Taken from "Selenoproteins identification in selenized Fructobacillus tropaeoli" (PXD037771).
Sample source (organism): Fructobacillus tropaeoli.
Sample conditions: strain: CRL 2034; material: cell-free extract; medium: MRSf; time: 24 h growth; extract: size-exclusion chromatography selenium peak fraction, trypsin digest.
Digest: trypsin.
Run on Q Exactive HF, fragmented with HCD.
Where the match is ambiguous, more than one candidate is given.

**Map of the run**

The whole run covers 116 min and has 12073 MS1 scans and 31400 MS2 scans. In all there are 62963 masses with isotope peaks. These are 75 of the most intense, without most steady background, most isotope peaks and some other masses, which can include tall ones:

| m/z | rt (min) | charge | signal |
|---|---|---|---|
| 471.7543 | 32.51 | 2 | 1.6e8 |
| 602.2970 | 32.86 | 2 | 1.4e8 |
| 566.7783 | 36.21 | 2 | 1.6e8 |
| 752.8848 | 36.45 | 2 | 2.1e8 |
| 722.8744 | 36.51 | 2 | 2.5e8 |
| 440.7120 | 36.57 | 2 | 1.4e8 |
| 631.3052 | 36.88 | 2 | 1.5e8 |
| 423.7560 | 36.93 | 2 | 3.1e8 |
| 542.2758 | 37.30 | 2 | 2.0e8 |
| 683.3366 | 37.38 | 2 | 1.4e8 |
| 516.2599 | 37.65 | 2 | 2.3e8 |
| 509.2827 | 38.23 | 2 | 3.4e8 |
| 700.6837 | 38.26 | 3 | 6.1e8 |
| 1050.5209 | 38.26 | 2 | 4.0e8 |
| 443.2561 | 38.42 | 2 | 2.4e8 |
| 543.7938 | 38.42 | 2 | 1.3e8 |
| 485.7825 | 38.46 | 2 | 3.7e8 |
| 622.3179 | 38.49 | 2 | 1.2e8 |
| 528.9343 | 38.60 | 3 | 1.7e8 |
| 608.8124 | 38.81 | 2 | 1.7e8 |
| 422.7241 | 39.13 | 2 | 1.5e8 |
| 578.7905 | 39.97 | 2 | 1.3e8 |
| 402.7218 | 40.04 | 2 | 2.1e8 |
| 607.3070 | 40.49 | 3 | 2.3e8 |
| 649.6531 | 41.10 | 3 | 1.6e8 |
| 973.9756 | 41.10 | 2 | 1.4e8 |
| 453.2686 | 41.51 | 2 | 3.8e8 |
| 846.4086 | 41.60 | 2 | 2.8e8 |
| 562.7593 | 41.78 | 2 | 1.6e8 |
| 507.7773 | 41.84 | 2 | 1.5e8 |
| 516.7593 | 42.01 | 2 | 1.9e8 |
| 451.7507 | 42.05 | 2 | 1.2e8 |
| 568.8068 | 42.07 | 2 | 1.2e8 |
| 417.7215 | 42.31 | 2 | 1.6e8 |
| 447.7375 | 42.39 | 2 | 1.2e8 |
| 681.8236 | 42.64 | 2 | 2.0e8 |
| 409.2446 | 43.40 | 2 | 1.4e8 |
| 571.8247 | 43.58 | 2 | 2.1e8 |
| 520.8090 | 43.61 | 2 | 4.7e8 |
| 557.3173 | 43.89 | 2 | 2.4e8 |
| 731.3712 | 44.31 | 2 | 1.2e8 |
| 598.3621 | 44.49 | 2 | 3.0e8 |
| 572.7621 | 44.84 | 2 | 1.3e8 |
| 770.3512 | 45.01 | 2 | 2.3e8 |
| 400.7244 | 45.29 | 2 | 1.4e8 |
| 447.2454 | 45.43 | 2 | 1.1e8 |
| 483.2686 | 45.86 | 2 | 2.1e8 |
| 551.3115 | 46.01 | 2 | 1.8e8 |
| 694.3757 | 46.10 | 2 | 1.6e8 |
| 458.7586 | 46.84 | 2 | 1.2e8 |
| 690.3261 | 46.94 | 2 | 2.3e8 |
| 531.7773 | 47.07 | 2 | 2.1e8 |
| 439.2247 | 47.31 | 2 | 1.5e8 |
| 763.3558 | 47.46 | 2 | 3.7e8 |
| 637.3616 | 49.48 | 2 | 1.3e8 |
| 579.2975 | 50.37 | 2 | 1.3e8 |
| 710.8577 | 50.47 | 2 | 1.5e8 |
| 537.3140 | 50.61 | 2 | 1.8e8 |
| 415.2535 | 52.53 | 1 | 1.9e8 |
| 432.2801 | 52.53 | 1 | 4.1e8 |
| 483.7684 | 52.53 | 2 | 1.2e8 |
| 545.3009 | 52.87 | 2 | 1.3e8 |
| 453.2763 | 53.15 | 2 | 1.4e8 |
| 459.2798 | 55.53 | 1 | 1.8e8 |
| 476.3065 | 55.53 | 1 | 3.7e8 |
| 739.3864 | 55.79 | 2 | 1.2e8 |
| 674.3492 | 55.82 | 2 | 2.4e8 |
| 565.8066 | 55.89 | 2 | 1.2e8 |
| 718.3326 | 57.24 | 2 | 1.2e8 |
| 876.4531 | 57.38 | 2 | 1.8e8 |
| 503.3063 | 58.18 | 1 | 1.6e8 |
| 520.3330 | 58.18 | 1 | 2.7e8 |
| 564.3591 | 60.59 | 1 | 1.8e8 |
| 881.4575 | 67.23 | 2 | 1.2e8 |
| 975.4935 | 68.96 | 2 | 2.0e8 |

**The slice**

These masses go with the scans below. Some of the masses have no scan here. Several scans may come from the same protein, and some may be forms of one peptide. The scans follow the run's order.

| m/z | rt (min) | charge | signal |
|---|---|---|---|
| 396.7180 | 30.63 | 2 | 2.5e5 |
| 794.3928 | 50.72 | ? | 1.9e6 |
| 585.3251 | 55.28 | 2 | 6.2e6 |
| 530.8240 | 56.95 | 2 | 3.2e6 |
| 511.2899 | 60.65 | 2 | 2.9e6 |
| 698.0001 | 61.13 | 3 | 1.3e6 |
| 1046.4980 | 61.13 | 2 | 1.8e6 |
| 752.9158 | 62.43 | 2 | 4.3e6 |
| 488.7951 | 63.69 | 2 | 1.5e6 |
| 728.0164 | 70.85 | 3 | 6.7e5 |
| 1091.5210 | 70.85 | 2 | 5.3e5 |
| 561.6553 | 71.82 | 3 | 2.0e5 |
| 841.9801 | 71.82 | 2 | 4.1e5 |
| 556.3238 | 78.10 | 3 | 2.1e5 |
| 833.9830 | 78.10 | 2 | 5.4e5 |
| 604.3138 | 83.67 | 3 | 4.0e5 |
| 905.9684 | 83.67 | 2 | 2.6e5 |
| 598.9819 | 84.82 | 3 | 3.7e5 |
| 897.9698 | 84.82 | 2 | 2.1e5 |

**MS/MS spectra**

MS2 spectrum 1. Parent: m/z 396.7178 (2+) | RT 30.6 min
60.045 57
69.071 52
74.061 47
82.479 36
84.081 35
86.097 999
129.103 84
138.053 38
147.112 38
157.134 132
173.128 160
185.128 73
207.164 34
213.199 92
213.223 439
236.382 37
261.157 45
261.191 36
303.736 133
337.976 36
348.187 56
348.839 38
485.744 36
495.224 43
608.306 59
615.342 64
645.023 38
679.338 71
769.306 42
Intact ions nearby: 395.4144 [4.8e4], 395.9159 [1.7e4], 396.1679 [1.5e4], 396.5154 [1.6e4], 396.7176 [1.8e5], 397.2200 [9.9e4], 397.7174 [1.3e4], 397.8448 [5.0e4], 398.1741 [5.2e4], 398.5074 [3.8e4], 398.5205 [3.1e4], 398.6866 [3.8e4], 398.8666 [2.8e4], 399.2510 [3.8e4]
Fragment annotation: 86.097 (Imm-L/I), 157.134 (a2), 129.103 (y1-H2O), 185.128 (b2), 679.338 (y6), 615.342 (y6-CH4SO), 608.306 (y5), 60.045 (Imm-S), 348.187 (y3), 261.157 (y2), 495.224 (y4), 147.112 (y1), 84.081 (Imm-K-NH3)
Candidate sequences: {"IAIM(ox)SNK": "99%"}

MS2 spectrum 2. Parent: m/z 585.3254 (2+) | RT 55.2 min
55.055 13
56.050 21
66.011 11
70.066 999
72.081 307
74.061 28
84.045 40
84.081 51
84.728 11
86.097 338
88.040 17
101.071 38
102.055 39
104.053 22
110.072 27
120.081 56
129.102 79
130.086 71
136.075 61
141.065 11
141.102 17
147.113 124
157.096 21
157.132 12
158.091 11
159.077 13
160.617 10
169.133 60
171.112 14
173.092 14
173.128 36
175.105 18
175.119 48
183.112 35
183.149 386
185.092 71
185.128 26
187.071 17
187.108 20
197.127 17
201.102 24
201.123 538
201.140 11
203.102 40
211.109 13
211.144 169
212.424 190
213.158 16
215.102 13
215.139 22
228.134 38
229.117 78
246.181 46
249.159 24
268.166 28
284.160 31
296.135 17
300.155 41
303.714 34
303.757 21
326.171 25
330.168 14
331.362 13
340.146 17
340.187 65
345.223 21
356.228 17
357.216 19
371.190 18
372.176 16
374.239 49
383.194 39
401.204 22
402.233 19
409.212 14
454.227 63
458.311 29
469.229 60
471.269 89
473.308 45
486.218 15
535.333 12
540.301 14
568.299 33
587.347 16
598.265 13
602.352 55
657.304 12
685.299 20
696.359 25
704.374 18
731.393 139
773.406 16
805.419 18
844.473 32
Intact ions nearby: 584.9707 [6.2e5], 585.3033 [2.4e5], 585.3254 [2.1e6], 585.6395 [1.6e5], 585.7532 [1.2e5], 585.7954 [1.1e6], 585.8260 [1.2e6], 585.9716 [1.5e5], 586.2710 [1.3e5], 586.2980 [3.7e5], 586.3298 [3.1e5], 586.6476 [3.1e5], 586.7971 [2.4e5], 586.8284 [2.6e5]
Fragment annotation: 70.066 (Imm-P), 201.123 (a2), 183.149 (internal LP-CO), 86.097 (Imm-L/I), 72.081 (Imm-V), 211.144 (internal LP), 731.393 (y6), 147.113 (y1), 471.269 (y8^2), 129.102 (y1-H2O), 229.117 (b2), 130.086 (y1-NH3), 340.187 (internal PLE), 469.229 (internal PLEE), 602.352 (y5), 84.081 (Imm-K-NH3), 374.239 (y3), 246.181 (y2), 473.308 (y4), 84.045 (Imm-E-H2O), 102.055 (Imm-E), 228.134 (internal VQ), 101.071 (Imm-Q), 568.299 (b5), 844.473 (y7), 326.171 (b3), 696.359 (internal PLEEVQ), 357.216 (y3-NH3), 356.228 (y3-H2O), 88.040 (a1), 372.176 (internal LEE), 486.218 (internal EEVQ), 540.301 (a5), 211.109 (b2-H2O)
Candidate sequences: {"DLPLEEVQVK": "99%"}
Another precursor seems to contribute: TGHIM(ox)EVPVGEELIGR (3+), giving 159.077 (b2), 175.119 (y1), 296.135 (b3), 345.223 (y3), 458.311 (y4), 587.347 (y5), 685.299 (b6)

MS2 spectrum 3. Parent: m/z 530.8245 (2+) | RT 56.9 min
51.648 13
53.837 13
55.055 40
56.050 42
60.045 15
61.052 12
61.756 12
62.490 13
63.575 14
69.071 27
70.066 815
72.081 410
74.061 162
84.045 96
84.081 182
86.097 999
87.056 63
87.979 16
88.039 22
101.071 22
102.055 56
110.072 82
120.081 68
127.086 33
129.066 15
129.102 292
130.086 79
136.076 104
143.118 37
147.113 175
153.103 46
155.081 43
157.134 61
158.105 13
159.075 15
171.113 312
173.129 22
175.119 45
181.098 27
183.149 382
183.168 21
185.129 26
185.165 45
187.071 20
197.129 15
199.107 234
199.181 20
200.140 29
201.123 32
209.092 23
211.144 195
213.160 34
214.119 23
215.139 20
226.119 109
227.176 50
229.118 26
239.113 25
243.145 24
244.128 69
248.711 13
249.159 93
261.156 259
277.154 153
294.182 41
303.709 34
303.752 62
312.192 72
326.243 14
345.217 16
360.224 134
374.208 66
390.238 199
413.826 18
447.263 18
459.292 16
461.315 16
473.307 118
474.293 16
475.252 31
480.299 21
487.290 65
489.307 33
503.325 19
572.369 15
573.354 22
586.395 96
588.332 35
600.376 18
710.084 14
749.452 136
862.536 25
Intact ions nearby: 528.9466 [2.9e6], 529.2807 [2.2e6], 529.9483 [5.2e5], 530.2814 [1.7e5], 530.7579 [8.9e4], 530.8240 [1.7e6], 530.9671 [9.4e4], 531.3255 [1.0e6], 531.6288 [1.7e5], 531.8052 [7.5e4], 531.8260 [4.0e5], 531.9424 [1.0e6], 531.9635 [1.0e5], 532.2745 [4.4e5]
Fragment annotation: 86.097 (Imm-L/I), 70.066 (Imm-P), 72.081 (Imm-V), 183.149 (internal PI-CO), 171.113 (a2), 129.102 (y1-H2O), 261.156 (y2), 199.107 (b2), 390.238 (internal IYL), 211.144 (internal PI), 84.081 (Imm-K-NH3), 147.113 (y1), 74.061 (a1), 277.154 (internal IY), 749.452 (y6), 360.224 (y3), 473.307 (y4), 136.076 (Imm-Y), 586.395 (y5), 249.159 (internal IY-CO), 130.086 (y1-NH3), 312.192 (b3), 244.128 (y2-NH3), 374.208 (internal PIY), 487.290 (internal PIYL), 87.056 (Imm-N), 227.176 (internal LL), 185.165 (internal LV-CO), 294.182 (b3-H2O), 588.332 (b5), 213.160 (internal LV), 489.307 (internal YLLV), 475.252 (b4), 181.098 (b2-H2O), 862.536 (y7), 243.145 (y2-H2O), 214.119 (internal VN), 480.299 (y8^2), 199.181 (internal LL-CO), 503.325 (internal IYLL), 600.376 (internal PIYLL), 326.243 (internal LLV)
Candidate sequences: {"TPIYLLVNK": "99%"}

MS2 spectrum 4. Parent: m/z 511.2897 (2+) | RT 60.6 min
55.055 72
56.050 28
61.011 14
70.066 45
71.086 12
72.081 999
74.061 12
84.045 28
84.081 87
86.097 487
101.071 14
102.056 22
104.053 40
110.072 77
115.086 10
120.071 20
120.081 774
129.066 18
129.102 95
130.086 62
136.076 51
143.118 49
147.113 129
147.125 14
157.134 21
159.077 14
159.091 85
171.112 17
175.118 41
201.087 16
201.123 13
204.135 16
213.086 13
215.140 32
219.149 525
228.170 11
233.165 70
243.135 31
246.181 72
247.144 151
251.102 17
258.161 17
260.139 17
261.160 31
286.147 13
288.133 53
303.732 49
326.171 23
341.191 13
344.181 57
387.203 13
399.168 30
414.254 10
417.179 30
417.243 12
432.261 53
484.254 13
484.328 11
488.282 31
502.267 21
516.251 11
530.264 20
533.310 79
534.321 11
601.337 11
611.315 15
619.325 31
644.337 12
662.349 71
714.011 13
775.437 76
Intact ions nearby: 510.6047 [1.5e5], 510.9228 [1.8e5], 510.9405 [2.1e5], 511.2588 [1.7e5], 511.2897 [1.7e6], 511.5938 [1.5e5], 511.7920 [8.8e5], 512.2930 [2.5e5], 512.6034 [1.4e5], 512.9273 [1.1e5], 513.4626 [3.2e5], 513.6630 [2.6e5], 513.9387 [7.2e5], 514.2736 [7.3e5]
Fragment annotation: 72.081 (Imm-V), 120.081 (Imm-F), 219.149 (a2), 86.097 (Imm-L/I), 247.144 (b2), 147.113 (y1), 129.102 (y1-H2O), 84.081 (Imm-K-NH3), 159.091 (Imm-W), 533.310 (y4), 775.437 (y6), 246.181 (y2), 662.349 (y5), 233.165 (internal FL-CO), 130.086 (y1-NH3), 344.181 (internal LET), 432.261 (y3), 288.133 (internal TW), 215.140 (internal LE-CO), 261.160 (internal FL), 243.135 (internal LE), 417.179 (internal ETW), 399.168 (internal ETW-H2O), 84.045 (Imm-E-H2O), 326.171 (internal LET-H2O), 102.056 (Imm-E), 530.264 (internal LETW), 260.139 (internal TW-CO), 387.203 (internal TWV), 74.061 (Imm-T), 644.337 (y5-H2O), 228.170 (y2-H2O)
Candidate sequences: {"VFLETWVK": "99%"}

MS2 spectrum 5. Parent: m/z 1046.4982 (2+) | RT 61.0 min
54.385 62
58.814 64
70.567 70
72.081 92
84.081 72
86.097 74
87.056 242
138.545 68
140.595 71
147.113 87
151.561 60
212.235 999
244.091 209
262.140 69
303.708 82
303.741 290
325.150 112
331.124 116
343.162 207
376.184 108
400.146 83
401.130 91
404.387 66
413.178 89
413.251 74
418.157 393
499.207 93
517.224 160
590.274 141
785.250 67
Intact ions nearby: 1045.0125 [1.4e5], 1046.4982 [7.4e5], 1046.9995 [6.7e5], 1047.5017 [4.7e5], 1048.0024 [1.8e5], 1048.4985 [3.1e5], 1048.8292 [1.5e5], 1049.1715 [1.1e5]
Fragment annotation: 418.157 (b4), 87.056 (Imm-N), 343.162 (internal NEV), 517.224 (b5), 590.274 (y5), 331.124 (internal SNE), 325.150 (internal NEV-H2O), 376.184 (y3), 72.081 (Imm-V), 401.130 (b4-NH3), 147.113 (y1), 400.146 (b4-H2O), 86.097 (Imm-L/I), 84.081 (Imm-K-NH3), 262.140 (y2)
Candidate sequences: {"SSNEVLANTNMLLDDVNDK": "90%"}

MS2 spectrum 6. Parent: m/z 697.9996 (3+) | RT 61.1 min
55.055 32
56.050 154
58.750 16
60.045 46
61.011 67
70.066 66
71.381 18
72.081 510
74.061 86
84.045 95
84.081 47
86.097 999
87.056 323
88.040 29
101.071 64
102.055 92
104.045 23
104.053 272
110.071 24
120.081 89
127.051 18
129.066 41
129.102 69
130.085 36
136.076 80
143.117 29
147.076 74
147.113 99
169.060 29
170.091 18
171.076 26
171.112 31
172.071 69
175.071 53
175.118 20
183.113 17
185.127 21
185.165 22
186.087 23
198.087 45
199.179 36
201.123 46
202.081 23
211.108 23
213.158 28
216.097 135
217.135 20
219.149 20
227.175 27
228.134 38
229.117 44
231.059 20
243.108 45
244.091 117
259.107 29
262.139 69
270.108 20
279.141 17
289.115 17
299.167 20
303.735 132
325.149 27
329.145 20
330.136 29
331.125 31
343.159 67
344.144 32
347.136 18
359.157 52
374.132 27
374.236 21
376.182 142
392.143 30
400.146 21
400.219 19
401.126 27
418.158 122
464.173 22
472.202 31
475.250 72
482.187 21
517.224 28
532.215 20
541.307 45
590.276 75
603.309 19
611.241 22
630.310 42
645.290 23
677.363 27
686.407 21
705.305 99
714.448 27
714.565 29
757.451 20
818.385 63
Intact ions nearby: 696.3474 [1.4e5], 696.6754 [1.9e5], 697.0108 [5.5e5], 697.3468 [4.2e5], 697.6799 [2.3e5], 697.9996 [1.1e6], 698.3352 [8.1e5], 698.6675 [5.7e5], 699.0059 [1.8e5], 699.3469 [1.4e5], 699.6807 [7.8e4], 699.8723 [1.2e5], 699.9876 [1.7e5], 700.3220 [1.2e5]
Same neutral mass as scan 5, at another charge and at about the same time. The peaks in common include that scan's b4, b5, y1, y2, y3 and y5.
Fragment annotation: 86.097 (Imm-L/I), 72.081 (Imm-V), 87.056 (Imm-N), 104.053 (Imm-M), 376.182 (y3), 216.097 (internal NT), 418.158 (b4), 244.091 (internal NE), 705.305 (y6), 147.113 (y1), 84.045 (Imm-E-H2O), 102.055 (Imm-E), 74.061 (y1^2), 590.276 (y5), 147.076 (a2), 475.250 (y4), 262.139 (y2), 129.102 (y1-H2O), 343.159 (internal NEV), 818.385 (y7), 175.071 (b2), 359.157 (y3-NH3), 84.081 (Imm-K-NH3), 201.123 (internal EV-CO), 60.045 (a1), 198.087 (internal NT-H2O), 229.117 (internal EV), 630.310 (b6), 199.179 (internal LL-CO), 130.085 (y1-NH3), 344.144 (internal LDD), 331.125 (internal SNE), 88.040 (Imm-D), 213.158 (internal VL), 517.224 (b5), 325.149 (internal NEV-H2O), 401.126 (b4-NH3), 227.175 (internal LL), 186.087 (internal AN), 211.108 (internal EV-H2O), 202.081 (internal SN), 185.165 (internal VL-CO), 185.127 (internal LA), 400.146 (b4-H2O), 329.145 (internal DVN), 231.059 (internal DD), 400.219 (internal LANT), 347.136 (internal TNM), 289.115 (b3)
Candidate sequences: {"SSNEVLANTNMLLDDVNDK": "99%"}

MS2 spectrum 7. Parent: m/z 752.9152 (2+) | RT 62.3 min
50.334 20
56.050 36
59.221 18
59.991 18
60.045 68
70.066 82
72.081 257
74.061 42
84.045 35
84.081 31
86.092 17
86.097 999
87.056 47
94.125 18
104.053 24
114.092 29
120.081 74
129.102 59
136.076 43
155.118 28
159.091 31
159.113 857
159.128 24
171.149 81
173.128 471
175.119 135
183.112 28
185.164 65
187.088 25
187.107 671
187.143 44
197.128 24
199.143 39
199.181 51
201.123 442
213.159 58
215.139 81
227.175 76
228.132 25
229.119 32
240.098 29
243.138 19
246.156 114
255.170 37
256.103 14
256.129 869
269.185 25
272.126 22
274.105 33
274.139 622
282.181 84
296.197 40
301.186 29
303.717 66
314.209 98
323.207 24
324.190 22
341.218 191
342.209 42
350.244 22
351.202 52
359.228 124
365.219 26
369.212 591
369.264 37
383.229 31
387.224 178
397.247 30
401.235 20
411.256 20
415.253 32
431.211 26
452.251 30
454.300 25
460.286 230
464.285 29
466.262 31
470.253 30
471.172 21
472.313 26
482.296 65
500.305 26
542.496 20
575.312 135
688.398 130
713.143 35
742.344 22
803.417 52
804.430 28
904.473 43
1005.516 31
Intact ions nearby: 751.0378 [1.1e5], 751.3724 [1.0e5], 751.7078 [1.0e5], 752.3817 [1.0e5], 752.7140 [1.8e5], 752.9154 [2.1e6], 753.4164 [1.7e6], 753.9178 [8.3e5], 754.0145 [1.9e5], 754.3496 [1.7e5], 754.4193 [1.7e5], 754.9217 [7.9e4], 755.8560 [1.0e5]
Fragment annotation: 86.097 (Imm-L/I), 256.129 (b3-H2O), 159.113 (a2), 187.107 (b2), 274.139 (b3), 369.212 (b4-H2O), 173.128 (internal SI-CO), 201.123 (internal SI), 72.081 (Imm-V), 460.286 (y4), 387.224 (b4), 575.312 (y5), 175.119 (y1), 688.398 (y6), 359.228 (a4), 246.156 (y2), 314.209 (internal SIL), 215.139 (internal LT), 227.175 (internal IL), 60.045 (a1), 482.296 (b5-H2O), 803.417 (y7), 199.181 (internal IL-CO), 187.143 (internal LT-CO), 904.473 (y8), 342.209 (y3-NH3), 74.061 (Imm-T), 296.197 (internal SIL-H2O), 229.119 (internal DI), 415.253 (internal SILT), 1005.516 (y9), 183.112 (internal SI-H2O), 472.313 (a5), 500.305 (b5), 431.211 (internal LTTD), 197.128 (internal LT-H2O)
Candidate sequences: {"SVSILTTDIDTIAR": "99%"}

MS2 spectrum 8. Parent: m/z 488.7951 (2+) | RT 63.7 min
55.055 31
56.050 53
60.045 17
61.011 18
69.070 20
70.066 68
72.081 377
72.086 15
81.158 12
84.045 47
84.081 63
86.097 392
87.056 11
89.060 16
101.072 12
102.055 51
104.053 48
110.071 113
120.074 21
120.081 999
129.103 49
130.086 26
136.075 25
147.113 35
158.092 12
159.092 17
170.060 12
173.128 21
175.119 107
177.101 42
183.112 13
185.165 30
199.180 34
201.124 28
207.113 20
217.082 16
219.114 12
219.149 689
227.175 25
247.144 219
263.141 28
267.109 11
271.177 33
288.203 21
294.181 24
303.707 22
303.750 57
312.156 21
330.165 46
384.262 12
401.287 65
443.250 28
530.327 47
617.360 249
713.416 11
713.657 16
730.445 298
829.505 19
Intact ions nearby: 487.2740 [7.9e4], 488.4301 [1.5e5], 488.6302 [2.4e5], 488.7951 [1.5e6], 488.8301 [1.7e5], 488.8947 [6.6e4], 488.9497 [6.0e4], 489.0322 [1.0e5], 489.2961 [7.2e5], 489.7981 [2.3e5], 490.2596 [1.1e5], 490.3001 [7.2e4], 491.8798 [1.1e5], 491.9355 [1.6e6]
Fragment annotation: 120.081 (Imm-F), 219.149 (a2), 86.097 (Imm-L/I), 72.081 (Imm-V), 730.445 (y6), 617.360 (y5), 247.144 (b2), 175.119 (y1), 401.287 (y3), 102.055 (Imm-E), 84.045 (Imm-E-H2O), 530.327 (y4), 330.165 (internal ISE), 199.180 (internal LI-CO), 271.177 (y2-NH3), 201.124 (internal IS), 443.250 (internal ISEL), 227.175 (internal LI), 312.156 (internal ISE-H2O), 288.203 (y2), 173.128 (internal IS-CO), 829.505 (y7), 60.045 (Imm-S), 217.082 (internal SE), 183.112 (internal IS-H2O), 384.262 (y3-NH3), 158.092 (y1-NH3), 713.416 (y6-NH3)
Candidate sequences: {"FVISELIR": "99%"}

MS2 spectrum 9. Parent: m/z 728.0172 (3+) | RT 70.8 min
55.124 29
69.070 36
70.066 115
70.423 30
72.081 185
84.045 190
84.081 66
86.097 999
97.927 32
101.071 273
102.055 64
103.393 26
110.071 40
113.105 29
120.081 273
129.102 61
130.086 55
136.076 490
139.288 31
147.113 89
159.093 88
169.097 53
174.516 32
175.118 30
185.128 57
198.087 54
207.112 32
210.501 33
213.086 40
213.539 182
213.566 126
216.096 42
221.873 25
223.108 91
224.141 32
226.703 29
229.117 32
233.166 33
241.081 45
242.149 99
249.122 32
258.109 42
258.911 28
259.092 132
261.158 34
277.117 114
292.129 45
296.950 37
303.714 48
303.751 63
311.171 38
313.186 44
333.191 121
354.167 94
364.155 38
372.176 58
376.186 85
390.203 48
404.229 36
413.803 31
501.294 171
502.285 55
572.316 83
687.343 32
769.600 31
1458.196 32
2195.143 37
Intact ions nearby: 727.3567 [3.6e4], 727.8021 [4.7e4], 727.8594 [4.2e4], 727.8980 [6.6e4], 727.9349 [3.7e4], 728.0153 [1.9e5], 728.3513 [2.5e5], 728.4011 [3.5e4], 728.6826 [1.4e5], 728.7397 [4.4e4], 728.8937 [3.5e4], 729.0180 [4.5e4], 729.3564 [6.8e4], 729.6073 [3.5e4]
Fragment annotation: 86.097 (Imm-L/I), 136.076 (Imm-Y), 120.081 (Imm-F), 101.071 (Imm-Q), 84.045 (Imm-E-H2O), 72.081 (Imm-V), 259.092 (b2), 333.191 (y2), 70.066 (Imm-P), 277.117 (internal FE), 242.149 (internal IQ), 354.167 (b3-H2O), 147.113 (y1), 159.093 (Imm-W), 376.186 (internal FEV), 572.316 (y5), 84.081 (Imm-K-NH3), 102.055 (a1), 129.102 (y1-H2O), 372.176 (b3), 130.086 (y1-NH3), 198.087 (internal QS-H2O), 169.097 (internal AP), 390.203 (internal ELF), 292.129 (internal YQ), 241.081 (b2-H2O), 216.096 (internal QS), 258.109 (internal QE), 404.229 (y3), 261.158 (internal LF), 233.166 (internal LF-CO), 249.122 (internal FE-CO), 687.343 (y6), 229.117 (internal EV)
Candidate sequences: {"EELFEVIQSYQEDAPAWK": "90%"}

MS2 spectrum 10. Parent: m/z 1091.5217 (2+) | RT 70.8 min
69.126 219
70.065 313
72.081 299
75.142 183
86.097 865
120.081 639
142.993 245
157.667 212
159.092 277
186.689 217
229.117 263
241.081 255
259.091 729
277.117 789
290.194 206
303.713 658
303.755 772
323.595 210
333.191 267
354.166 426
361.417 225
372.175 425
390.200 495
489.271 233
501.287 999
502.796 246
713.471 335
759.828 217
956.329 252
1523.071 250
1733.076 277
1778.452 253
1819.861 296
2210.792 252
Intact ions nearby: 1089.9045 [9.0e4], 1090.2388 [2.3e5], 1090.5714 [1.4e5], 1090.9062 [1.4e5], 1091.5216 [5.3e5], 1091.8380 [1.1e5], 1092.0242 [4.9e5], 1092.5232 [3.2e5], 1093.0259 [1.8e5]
Same neutral mass as scan 9, in a different charge state and at about the same time. Shared peaks include scan 9's b2, b3 and y2.
Fragment annotation: 501.287 (y4), 86.097 (Imm-L/I), 277.117 (internal FE), 259.091 (b2), 120.081 (Imm-F), 390.200 (internal ELF), 354.166 (b3-H2O), 372.175 (b3), 70.065 (Imm-P), 72.081 (Imm-V), 159.092 (Imm-W), 333.191 (y2), 229.117 (internal EV), 241.081 (b2-H2O), 489.271 (internal LFEV)
Candidate sequences: {"EELFEVIQSYQEDAPAWK": "60%"}

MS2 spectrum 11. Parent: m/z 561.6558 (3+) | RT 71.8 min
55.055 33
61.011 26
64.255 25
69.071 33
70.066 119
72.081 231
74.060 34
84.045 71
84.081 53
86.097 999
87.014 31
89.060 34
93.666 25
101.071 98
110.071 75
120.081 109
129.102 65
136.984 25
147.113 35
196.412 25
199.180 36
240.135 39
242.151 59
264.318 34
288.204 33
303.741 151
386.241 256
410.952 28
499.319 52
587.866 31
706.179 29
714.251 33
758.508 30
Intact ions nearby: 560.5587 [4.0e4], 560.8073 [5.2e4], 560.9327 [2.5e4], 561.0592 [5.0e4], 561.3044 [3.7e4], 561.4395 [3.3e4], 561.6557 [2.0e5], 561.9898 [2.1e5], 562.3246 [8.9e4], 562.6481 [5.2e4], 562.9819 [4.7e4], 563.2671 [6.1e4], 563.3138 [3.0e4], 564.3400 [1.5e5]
Fragment annotation: 86.097 (Imm-L/I), 386.241 (y4), 72.081 (Imm-V), 70.066 (Imm-P), 101.071 (a2), 84.045 (Imm-Q-NH3), 129.102 (y1-H2O), 242.151 (b3), 84.081 (Imm-K-NH3), 499.319 (y5), 240.135 (internal PAA), 147.113 (y1), 74.060 (y1^2)
Candidate sequences: {"AGLGM(ox)VDGILQLIPAAK": "90%"}

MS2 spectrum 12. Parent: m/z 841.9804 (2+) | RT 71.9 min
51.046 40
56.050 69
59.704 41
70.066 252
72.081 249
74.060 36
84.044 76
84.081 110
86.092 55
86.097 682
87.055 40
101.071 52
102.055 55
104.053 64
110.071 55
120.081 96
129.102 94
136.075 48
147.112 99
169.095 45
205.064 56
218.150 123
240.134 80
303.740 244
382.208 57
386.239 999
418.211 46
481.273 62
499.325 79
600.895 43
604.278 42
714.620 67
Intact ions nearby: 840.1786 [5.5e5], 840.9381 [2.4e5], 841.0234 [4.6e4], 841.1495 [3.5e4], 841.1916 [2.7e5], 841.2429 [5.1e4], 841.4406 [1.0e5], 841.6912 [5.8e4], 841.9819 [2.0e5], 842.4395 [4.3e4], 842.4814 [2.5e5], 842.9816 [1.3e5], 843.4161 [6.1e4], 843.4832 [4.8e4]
The same neutral mass as scan 11, at another charge and at about the same time. Shared peaks include scan 11's y1, y4 and y5.
Fragment annotation: 386.239 (y4), 86.097 (Imm-L/I), 70.066 (Imm-P), 72.081 (Imm-V), 218.150 (y2), 84.081 (Imm-K-NH3), 147.112 (y1), 129.102 (y1-H2O), 240.134 (internal PAA), 499.325 (y5), 84.044 (Imm-Q-NH3), 104.053 (Imm-M), 382.208 (b5-CH4SO), 205.064 (internal GM(ox)), 101.071 (a2), 169.095 (internal PA)
Candidate sequences: {"AGLGM(ox)VDGILQLIPAAK": "90%"}

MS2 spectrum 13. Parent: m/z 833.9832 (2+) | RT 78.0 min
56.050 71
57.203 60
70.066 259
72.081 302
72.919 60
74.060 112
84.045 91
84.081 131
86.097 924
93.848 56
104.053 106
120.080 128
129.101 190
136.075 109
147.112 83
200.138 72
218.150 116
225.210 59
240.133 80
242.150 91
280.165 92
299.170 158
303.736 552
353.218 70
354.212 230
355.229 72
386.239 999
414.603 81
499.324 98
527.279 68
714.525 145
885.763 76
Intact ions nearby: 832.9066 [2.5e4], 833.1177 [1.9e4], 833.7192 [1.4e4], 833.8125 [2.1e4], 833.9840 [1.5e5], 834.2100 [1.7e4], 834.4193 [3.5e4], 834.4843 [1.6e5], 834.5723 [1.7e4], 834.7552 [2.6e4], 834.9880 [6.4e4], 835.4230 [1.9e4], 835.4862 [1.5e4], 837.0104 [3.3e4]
Relative to scan 11, the neutral mass is about 15.99 Da lighter. Shared peaks include scan 11's b3, y1, y4 and y5.
Fragment annotation: 386.239 (y4), 86.097 (Imm-L/I), 72.081 (Imm-V), 70.066 (Imm-P), 129.101 (y1-H2O), 299.170 (b4), 84.081 (Imm-K-NH3), 218.150 (y2), 104.053 (Imm-M), 499.324 (y5), 242.150 (b3), 84.045 (Imm-Q-NH3), 147.112 (y1), 240.133 (internal PAA), 200.138 (y2-H2O), 353.218 (internal IPAA)
Candidate sequences: {"AGLGMVDGILQLIPAAK": "90%"}

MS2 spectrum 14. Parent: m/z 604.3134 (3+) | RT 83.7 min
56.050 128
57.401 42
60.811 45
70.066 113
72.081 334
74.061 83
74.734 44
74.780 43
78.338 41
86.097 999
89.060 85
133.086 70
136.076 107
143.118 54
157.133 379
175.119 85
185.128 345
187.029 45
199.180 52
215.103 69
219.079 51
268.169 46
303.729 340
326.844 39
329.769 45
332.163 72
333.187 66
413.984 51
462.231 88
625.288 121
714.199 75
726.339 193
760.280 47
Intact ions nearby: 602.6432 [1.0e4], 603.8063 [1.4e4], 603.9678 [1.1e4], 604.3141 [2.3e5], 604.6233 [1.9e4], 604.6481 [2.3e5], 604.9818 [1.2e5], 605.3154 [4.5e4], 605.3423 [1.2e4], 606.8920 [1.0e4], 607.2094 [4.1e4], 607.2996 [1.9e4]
Fragment annotation: 86.097 (Imm-L/I), 157.133 (a2), 185.128 (b2), 72.081 (Imm-V), 726.339 (y6), 625.288 (y5), 136.076 (Imm-Y), 462.231 (y4), 175.119 (y1), 74.061 (Imm-T), 332.163 (internal LAM(ox)), 215.103 (internal VD), 333.187 (y3), 219.079 (internal AM(ox))
Candidate sequences: {"ALVDELAM(ox)LLTYEASR": "90%"}

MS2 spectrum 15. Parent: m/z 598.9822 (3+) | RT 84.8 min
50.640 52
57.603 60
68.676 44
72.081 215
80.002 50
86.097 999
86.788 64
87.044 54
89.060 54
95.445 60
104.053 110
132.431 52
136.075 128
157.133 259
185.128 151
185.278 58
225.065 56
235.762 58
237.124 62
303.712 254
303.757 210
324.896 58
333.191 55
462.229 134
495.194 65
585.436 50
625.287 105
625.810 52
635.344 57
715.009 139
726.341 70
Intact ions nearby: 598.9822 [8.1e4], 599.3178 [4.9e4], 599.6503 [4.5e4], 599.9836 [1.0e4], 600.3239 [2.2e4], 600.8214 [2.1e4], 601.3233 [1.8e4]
Compared with scan 14, the neutral mass is about 15.99 Da lighter. Shared peaks include scan 14's b2, y3, y4, y5 and y6.
Fragment annotation: 86.097 (Imm-L/I), 157.133 (a2), 72.081 (Imm-V), 185.128 (b2), 462.229 (y4), 136.075 (Imm-Y), 104.053 (Imm-M), 625.287 (y5), 726.341 (y6), 333.191 (y3)
Candidate sequences: {"ALVDELAMLLTYEASR": "90%"}

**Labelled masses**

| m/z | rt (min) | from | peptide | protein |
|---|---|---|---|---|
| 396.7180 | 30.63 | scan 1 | IAIM(ox)SNK | era |
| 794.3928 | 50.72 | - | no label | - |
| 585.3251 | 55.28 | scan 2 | DLPLEEVQVK | upp |
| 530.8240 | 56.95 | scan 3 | TPIYLLVNK | era |
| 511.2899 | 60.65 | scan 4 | VFLETWVK | era |
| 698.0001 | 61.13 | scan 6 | SSNEVLANTNMLLDDVNDK | Contains an MCP-like domain (A0A3F3HA42) |
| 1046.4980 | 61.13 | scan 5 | SSNEVLANTNMLLDDVNDK | Contains an MCP-like domain (A0A3F3HA42) |
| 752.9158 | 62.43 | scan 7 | SVSILTTDIDTIAR | Contains an MCP-like domain (A0A3F3HA42) |
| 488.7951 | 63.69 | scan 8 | FVISELIR | era |
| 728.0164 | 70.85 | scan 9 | EELFEVIQSYQEDAPAWK | era |
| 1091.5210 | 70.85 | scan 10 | EELFEVIQSYQEDAPAWK (uncertain) | era, if the peptide is right |
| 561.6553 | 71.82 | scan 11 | AGLGM(ox)VDGILQLIPAAK | upp |
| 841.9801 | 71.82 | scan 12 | AGLGM(ox)VDGILQLIPAAK | upp |
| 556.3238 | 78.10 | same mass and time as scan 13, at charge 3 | AGLGMVDGILQLIPAAK | upp |
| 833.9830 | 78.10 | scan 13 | AGLGMVDGILQLIPAAK | upp |
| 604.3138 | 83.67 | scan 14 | ALVDELAM(ox)LLTYEASR | upp |
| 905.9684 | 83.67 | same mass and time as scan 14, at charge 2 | ALVDELAM(ox)LLTYEASR | upp |
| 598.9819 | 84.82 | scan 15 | ALVDELAMLLTYEASR | upp |
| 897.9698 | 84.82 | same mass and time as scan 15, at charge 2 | ALVDELAMLLTYEASR | upp |

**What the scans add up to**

- Scans 1, 3, 4, 8 and 9: 5 peptides of GTPase Era (era, A0A3F3GXH8). These scans cover residues 33-39, 118-126, 133-150, 193-200 and 274-281 of its 303 residues. Scan 10 may belong here too.
- Scans 2, 11, 12, 13, 14 and 15: 3 peptides of Uracil phosphoribosyltransferase (upp, A0A3F3H0M6). These scans cover residues 31-56 and 80-96 of its 209 residues.
- Scans 5, 6 and 7: 2 peptides of Contains an MCP-like domain (FTRO_0060140, A0A3F3HA42). These scans cover residues 32-64 of its 124 residues.